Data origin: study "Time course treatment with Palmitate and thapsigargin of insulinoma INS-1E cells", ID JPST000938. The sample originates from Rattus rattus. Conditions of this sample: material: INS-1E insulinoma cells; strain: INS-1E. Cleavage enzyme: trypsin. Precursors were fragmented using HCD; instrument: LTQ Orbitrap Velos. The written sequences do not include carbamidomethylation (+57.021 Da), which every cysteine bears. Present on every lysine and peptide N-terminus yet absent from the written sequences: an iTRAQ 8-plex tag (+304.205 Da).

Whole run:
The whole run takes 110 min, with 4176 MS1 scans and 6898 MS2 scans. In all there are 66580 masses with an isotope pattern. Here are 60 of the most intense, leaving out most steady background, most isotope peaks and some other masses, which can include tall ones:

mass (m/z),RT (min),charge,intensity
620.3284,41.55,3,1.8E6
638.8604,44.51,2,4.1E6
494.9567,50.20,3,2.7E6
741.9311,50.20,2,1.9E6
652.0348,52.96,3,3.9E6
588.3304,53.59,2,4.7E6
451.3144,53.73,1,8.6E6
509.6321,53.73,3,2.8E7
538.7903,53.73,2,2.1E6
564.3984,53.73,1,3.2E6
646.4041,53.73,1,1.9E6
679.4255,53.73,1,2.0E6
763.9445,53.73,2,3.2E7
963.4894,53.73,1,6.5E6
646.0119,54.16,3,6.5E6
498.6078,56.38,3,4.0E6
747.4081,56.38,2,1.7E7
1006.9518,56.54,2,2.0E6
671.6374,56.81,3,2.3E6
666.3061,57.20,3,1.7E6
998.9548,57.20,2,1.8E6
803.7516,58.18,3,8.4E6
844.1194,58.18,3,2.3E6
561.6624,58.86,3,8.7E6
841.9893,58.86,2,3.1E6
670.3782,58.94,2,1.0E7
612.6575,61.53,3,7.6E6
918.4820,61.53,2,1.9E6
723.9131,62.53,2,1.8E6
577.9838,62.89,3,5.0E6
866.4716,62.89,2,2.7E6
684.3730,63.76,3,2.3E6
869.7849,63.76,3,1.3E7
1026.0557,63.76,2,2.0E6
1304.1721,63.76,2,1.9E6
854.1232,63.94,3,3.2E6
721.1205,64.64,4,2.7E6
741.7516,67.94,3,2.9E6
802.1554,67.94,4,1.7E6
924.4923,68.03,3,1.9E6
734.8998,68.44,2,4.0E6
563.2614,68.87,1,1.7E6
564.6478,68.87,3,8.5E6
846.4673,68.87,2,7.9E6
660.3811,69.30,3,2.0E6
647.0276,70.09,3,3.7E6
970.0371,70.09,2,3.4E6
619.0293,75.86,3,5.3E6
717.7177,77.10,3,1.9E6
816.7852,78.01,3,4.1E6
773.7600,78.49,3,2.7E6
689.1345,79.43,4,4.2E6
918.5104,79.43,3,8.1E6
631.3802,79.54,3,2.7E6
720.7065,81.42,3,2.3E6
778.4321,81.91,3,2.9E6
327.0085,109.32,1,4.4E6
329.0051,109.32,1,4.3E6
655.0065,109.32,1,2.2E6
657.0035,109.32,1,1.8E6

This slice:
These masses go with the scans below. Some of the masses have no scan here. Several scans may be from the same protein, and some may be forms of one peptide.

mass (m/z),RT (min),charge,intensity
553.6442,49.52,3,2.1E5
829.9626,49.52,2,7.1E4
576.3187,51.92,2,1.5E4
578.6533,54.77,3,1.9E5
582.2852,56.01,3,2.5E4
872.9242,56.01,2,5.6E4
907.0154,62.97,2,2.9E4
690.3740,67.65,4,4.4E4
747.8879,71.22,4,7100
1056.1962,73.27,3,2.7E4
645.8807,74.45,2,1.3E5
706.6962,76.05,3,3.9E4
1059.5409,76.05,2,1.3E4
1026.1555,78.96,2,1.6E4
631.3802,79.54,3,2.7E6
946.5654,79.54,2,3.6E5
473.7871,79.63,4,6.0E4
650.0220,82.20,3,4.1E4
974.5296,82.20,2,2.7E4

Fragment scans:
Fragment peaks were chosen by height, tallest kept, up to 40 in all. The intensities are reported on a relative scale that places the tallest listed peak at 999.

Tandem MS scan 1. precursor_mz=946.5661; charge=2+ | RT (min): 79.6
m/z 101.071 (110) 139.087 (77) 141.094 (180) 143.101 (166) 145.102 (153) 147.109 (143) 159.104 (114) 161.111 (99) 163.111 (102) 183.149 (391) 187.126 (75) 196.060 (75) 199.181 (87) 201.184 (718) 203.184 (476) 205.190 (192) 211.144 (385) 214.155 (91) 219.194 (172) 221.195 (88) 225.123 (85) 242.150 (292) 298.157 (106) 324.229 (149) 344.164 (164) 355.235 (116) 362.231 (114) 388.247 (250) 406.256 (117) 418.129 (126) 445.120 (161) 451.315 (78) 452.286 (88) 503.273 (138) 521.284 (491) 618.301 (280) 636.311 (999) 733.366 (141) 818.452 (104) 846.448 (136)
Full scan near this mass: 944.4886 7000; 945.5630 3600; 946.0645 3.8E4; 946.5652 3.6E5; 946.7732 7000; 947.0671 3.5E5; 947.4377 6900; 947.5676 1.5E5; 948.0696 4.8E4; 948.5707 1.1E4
Ranked matches: {"TDDPLLQLLQK": "firm"}
Assigned peaks: 451.315 = y1; 406.256 = b1; 521.284 = b2; 636.311 = b3; 733.366 = b4; 846.448 = b5; 503.273 = b2-H2O; 618.301 = b3-H2O; 818.452 = a5; 324.229 = internal PLL; 355.235 = internal LLQ; 452.286 = internal PLLQ; 101.071 = imm. Q

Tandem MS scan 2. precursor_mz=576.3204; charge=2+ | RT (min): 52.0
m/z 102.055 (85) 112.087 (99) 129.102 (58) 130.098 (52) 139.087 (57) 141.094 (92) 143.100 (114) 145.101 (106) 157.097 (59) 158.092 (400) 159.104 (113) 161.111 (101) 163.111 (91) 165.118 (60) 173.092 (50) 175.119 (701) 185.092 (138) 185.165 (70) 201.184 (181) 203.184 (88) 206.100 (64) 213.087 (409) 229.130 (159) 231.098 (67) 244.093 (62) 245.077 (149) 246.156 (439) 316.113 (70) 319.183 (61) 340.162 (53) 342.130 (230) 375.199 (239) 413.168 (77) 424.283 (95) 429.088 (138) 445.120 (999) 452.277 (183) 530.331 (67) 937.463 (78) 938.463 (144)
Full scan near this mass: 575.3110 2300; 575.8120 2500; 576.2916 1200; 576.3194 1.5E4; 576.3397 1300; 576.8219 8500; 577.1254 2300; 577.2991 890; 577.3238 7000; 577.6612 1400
Ranked matches: {"FLPDEAR": "firm"}
Assigned peaks: 175.119 = y1; 246.156 = y2; 375.199 = y3; 452.277 = b1; 158.092 = y1-NH3; 229.130 = y2-NH3; 424.283 = a1; 316.113 = internal DEA; 342.130 = internal PDE; 413.168 = internal PDEA; 102.055 = imm. E; 112.087 = imm. R-NH3

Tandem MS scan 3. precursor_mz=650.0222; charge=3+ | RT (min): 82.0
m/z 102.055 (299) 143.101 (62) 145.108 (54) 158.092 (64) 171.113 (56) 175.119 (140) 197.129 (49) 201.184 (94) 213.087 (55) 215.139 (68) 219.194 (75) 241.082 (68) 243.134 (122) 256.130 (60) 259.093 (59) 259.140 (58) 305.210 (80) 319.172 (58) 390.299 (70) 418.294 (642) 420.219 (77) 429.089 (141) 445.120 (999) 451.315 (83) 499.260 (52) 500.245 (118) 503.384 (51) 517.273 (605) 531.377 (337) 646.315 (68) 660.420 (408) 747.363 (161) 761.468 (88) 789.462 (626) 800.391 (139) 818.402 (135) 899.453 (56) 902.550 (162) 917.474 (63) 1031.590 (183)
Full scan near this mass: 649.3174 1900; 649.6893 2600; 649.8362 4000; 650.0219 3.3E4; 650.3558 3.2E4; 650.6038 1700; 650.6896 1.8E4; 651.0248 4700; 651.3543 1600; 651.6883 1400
Ranked matches: {"LLEELEVATEPTGSR": "firm"}
Assigned peaks: 175.119 = y1; 319.172 = y3; 420.219 = y4; 517.273 = y5; 259.140 = y5(2+); 646.315 = y6; 747.363 = y7; 818.402 = y8; 917.474 = y9; 418.294 = b1; 531.377 = b2; 660.420 = b3; 789.462 = b4; 902.550 = b5; 1031.590 = b6; 158.092 = y1-NH3; 499.260 = y5-H2O; 500.245 = y5-NH3; 800.391 = y8-H2O; 899.453 = y9-H2O; 390.299 = a1; 503.384 = a2; 761.468 = a4; 171.113 = internal VA; 215.139 = internal LE-CO; 241.082 = internal EE-H2O; 243.134 = internal LE; 256.130 = internal PTG; 259.093 = internal EE; 102.055 = imm. E; 305.210 = cleaved tag

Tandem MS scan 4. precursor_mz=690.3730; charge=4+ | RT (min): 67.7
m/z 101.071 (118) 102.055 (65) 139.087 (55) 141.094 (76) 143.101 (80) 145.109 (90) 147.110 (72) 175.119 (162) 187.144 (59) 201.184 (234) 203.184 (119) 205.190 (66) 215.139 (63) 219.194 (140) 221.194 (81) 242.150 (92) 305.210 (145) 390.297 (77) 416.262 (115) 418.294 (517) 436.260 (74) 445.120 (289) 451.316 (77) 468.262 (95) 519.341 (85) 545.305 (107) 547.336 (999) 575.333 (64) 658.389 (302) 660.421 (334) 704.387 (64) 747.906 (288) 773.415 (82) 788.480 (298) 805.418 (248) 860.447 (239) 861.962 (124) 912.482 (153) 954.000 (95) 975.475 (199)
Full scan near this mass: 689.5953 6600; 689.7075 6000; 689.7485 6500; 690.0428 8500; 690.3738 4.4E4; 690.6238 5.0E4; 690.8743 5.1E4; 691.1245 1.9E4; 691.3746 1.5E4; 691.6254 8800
Ranked matches: {"IELQM[+15.9949]TLDSKDSDIEQLR": "firm"}
Assigned peaks: 175.119 = y1; 416.262 = y3; 545.305 = y4; 658.389 = y5; 773.415 = y6; 860.447 = y7; 975.475 = y8; 704.387 = y9(2+); 747.906 = y10(2+); 805.418 = y11(2+); 861.962 = y12(2+); 912.482 = y13(2+); 418.294 = b1; 547.336 = b2; 660.421 = b3; 788.480 = b4; 390.297 = a1; 519.341 = a2; 187.144 = internal TL-CO; 215.139 = internal TL; 242.150 = internal LQ; 101.071 = imm. Q; 102.055 = imm. E; 305.210 = cleaved tag

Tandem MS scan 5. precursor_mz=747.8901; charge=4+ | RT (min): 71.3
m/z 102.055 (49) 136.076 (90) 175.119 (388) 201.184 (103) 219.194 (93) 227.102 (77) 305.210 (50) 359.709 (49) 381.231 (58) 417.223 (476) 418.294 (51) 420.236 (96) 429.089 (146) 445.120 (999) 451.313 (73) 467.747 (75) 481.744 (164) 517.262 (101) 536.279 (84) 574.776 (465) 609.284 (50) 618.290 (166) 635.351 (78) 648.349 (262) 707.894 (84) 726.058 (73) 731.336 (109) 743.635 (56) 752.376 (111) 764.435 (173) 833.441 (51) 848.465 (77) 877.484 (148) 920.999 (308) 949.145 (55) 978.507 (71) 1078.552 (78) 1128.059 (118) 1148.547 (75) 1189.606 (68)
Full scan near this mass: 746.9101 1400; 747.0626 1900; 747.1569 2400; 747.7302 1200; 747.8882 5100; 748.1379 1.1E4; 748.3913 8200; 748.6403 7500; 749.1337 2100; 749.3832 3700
Ranked matches: {"RAGEDEADSPELPRDVVNVVFVDR": "firm"}
Assigned peaks: 175.119 = y1; 536.279 = y4; 635.351 = y5; 848.465 = y7; 707.894 = y12(2+); 764.435 = y13(2+); 877.484 = y15(2+); 920.999 = y16(2+); 978.507 = y17(2+); 1078.552 = y19(2+); 359.709 = b4(2+); 833.441 = b5; 417.223 = b5(2+); 481.744 = b6(2+); 517.262 = b7(2+); 1148.547 = b8; 574.776 = b8(2+); 618.290 = b9(2+); 731.336 = b11(2+); 1128.059 = b18(2+); 752.376 = b18(3+); 609.284 = b9-H2O(2+); 743.635 = precursor-NH3(4+); 227.102 = internal PE; 102.055 = imm. E; 305.210 = cleaved tag

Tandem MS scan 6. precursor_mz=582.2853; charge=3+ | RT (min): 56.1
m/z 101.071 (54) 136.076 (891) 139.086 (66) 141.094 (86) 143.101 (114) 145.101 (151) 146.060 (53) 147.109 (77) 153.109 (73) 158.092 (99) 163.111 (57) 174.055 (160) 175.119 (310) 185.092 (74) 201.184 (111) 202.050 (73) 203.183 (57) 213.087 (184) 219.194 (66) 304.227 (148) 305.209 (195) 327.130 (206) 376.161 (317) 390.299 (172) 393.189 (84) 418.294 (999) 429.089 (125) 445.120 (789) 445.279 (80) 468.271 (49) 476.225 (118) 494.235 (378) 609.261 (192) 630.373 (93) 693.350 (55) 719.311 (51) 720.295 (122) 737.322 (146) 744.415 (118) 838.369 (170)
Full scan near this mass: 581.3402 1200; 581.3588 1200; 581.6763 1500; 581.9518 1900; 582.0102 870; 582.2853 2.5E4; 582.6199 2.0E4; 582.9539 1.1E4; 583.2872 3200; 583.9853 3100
Ranked matches: {"LPDNYTQDTW[+31.9898]R": "good"}
Assigned peaks: 175.119 = y1; 393.189 = y2; 494.235 = y3; 609.261 = y4; 737.322 = y5; 838.369 = y6; 418.294 = b1; 630.373 = b3; 744.415 = b4; 158.092 = y1-NH3; 376.161 = y2-NH3; 476.225 = y3-H2O; 719.311 = y5-H2O; 720.295 = y5-NH3; 390.299 = a1; 185.092 = internal PD-CO; 213.087 = internal PD; 327.130 = internal PDN; 101.071 = imm. Q; 136.076 = imm. Y; 305.209 = cleaved tag

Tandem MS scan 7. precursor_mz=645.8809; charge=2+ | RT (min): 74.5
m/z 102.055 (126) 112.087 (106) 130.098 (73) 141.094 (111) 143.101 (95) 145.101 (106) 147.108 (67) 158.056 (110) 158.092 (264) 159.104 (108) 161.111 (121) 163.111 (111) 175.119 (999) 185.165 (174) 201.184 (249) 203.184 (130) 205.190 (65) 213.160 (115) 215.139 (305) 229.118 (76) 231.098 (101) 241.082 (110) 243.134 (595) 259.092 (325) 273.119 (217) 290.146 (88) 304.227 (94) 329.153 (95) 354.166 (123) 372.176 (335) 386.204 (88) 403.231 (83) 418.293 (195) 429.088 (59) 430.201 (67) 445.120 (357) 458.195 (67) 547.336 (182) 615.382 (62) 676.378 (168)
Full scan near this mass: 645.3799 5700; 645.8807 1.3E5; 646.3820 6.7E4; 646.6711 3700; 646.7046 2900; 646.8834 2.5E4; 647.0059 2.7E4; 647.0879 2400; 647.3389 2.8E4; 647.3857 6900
Ranked matches: {"LEELVLDR": "firm"}
Assigned peaks: 175.119 = y1; 290.146 = y2; 403.231 = y3; 615.382 = y5; 418.293 = b1; 547.336 = b2; 676.378 = b3; 158.092 = y1-NH3; 273.119 = y2-NH3; 386.204 = y3-NH3; 243.134 = y4-NH3(2+); 185.165 = internal LV-CO; 213.160 = internal LV; 229.118 = internal LD; 231.098 = internal EE-CO; 241.082 = internal EE-H2O; 259.092 = internal EE; 354.166 = internal EEL-H2O; 372.176 = internal EEL; 102.055 = imm. E; 112.087 = imm. R-NH3

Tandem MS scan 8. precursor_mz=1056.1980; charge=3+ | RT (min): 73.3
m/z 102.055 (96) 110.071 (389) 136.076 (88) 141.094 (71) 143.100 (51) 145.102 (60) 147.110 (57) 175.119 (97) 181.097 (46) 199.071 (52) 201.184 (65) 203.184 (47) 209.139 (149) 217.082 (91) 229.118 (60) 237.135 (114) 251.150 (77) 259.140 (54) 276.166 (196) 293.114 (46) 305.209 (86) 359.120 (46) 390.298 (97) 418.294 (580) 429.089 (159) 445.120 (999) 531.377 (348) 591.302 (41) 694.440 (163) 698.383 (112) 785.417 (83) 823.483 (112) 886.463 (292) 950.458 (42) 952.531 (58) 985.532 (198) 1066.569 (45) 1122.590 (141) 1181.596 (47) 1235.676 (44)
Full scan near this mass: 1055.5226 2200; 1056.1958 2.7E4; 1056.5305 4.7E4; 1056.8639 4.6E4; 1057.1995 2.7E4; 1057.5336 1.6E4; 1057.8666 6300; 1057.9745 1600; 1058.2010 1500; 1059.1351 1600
Ranked matches: {"ILYEENDESEVEIIHVTSPM[+15.9949]LETR": "good"}
Assigned peaks: 175.119 = y1; 276.166 = y2; 950.458 = y8; 418.294 = b1; 531.377 = b2; 694.440 = b3; 823.483 = b4; 952.531 = b5; 1066.569 = b6; 1181.596 = b7; 259.140 = y2-NH3; 698.383 = y6-CH4SO; 785.417 = y7-CH4SO; 886.463 = y8-CH4SO; 985.532 = y9-CH4SO; 1122.590 = y10-CH4SO; 1235.676 = y11-CH4SO; 390.298 = a1; 199.071 = internal ES-H2O; 209.139 = internal HV-CO; 217.082 = internal ES; 229.118 = internal EV; 237.135 = internal HV; 251.150 = internal IH; 293.114 = internal YE; 359.120 = internal END; 102.055 = imm. E; 110.071 = imm. H; 136.076 = imm. Y; 305.209 = cleaved tag

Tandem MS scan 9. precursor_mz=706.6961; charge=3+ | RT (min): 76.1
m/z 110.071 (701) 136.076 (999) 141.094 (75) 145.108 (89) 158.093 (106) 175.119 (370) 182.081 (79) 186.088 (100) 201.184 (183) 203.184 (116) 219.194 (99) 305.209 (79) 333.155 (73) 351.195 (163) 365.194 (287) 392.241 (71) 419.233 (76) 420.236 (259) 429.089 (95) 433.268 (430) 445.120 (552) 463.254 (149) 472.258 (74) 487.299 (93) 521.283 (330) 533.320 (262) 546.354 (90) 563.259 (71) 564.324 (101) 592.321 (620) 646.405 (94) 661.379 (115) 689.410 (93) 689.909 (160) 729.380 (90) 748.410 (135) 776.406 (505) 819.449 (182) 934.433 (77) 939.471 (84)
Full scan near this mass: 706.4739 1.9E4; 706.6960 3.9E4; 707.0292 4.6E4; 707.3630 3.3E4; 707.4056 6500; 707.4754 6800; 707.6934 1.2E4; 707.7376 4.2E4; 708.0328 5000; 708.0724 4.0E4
Ranked matches: {"QLDDYSSSVANFLQAR": "firm"}
Assigned peaks: 175.119 = y1; 487.299 = y4; 748.410 = y6; 819.449 = y7; 433.268 = b1; 546.354 = b2; 661.379 = b3; 776.406 = b4; 939.471 = b5; 158.093 = y1-NH3; 333.155 = internal ANF; 136.076 = imm. Y; 305.209 = cleaved tag

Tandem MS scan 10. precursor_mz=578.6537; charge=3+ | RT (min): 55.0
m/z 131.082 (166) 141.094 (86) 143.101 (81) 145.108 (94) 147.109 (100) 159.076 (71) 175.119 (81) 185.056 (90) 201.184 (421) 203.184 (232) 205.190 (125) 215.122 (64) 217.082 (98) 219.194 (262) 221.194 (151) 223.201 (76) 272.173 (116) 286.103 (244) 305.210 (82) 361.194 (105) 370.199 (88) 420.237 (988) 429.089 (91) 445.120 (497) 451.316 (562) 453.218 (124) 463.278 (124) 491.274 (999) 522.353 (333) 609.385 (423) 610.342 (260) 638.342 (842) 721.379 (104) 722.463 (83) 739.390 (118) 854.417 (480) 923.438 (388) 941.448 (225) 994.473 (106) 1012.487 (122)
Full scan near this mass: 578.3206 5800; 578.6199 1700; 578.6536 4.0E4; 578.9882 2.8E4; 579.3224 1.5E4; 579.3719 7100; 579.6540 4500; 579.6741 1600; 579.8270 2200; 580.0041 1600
Ranked matches: {"DAFTDSALSAK": "firm"}
Assigned peaks: 451.316 = y1; 522.353 = y2; 609.385 = y3; 722.463 = y4; 420.237 = b1; 491.274 = b2; 638.342 = b3; 739.390 = b4; 854.417 = b5; 941.448 = b6; 1012.487 = b7; 721.379 = b4-H2O; 923.438 = b6-H2O; 994.473 = b7-H2O; 463.278 = a2; 610.342 = a3; 131.082 = internal SA-CO; 159.076 = internal SA; 217.082 = internal TD; 305.210 = cleaved tag

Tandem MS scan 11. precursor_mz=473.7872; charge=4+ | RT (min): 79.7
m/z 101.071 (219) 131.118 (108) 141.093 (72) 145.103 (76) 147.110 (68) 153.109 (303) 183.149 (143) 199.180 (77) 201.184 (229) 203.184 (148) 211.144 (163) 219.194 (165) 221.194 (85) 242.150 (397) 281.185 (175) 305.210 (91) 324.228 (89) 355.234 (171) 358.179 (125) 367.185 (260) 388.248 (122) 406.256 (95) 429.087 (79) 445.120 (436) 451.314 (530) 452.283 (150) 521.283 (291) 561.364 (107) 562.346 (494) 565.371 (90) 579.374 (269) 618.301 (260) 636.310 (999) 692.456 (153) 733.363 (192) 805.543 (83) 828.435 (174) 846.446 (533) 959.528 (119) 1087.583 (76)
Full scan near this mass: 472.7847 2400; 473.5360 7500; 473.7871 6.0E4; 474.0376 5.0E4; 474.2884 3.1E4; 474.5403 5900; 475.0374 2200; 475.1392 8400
The same neutral mass as scan 1, in a different charge state and at about the same time. The peaks in common include scan 1's b1, b2, b3, b4, b5 and y1.
Ranked matches: {"TDDPLLQLLQK": "firm"}
Assigned peaks: 451.314 = y1; 579.374 = y2; 692.456 = y3; 805.543 = y4; 406.256 = b1; 521.283 = b2; 636.310 = b3; 733.363 = b4; 846.446 = b5; 959.528 = b6; 1087.583 = b7; 561.364 = y2-H2O; 562.346 = y2-NH3; 618.301 = b3-H2O; 828.435 = b5-H2O; 183.149 = internal PL-CO; 211.144 = internal PL; 242.150 = internal LQ; 324.228 = internal PLL; 355.234 = internal LLQ; 452.283 = internal PLLQ; 565.371 = internal PLLQL; 101.071 = imm. Q; 305.210 = cleaved tag

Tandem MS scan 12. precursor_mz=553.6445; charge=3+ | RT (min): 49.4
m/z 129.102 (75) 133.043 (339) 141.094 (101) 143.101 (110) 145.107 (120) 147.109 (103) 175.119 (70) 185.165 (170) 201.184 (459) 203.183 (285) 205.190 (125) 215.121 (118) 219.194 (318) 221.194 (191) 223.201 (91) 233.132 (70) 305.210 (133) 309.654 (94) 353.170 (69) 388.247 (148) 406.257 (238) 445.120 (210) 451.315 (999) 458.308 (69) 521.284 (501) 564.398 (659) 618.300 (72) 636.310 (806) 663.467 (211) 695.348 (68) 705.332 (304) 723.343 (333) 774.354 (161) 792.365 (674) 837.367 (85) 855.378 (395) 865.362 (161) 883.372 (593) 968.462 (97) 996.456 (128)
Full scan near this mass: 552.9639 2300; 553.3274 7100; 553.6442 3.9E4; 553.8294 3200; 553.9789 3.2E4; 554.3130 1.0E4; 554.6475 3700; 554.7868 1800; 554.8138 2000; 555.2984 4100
Ranked matches: {"TDDSCIVLK": "firm"}
Assigned peaks: 451.315 = y1; 564.398 = y2; 663.467 = y3; 406.257 = b1; 521.284 = b2; 636.310 = b3; 723.343 = b4; 883.372 = b5; 996.456 = b6; 618.300 = b3-H2O; 705.332 = b4-H2O; 865.362 = b5-H2O; 695.348 = a4; 855.378 = a5; 968.462 = a6; 133.043 = imm. C(cam); 305.210 = cleaved tag

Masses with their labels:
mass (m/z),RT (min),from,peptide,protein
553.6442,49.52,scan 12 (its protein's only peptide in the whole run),TDDSCIVLK,Armc8 (rests on one peptide)
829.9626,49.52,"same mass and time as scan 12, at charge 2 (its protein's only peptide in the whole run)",TDDSCIVLK,Armc8 (rests on one peptide)
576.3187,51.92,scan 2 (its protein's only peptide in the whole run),FLPDEAR,Ndufc2 (rests on one peptide)
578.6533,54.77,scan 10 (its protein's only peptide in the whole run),DAFTDSALSAK,Atxn2 (rests on one peptide)
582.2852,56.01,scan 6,LPDNYTQDTW[+31.9898]R,Cul4a
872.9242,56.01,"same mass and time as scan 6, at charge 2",LPDNYTQDTW[+31.9898]R,Cul4a
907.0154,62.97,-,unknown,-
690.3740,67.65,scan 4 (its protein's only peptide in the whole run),IELQM[+15.9949]TLDSKDSDIEQLR,Rock2 (rests on one peptide)
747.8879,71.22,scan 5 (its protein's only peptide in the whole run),RAGEDEADSPELPRDVVNVVFVDR,Fdx2 (rests on one peptide)
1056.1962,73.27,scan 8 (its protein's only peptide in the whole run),ILYEENDESEVEIIHVTSPM[+15.9949]LETR,Dpp8 (rests on one peptide)
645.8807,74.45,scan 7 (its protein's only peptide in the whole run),LEELVLDR,Fbxl16 (rests on one peptide)
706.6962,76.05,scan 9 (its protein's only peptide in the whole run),QLDDYSSSVANFLQAR,Slc27a4 (rests on one peptide)
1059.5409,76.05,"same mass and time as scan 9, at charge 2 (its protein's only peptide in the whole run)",QLDDYSSSVANFLQAR,Slc27a4 (rests on one peptide)
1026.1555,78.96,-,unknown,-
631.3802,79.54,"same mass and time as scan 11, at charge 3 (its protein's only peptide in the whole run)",TDDPLLQLLQK,Dcps (rests on one peptide)
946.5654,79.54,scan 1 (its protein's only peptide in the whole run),TDDPLLQLLQK,Dcps (rests on one peptide)
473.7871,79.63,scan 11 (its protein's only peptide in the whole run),TDDPLLQLLQK,Dcps (rests on one peptide)
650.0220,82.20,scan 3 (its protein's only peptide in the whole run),LLEELEVATEPTGSR,Igbp1 (rests on one peptide)
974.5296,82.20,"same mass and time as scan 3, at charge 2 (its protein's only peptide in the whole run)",LLEELEVATEPTGSR,Igbp1 (rests on one peptide)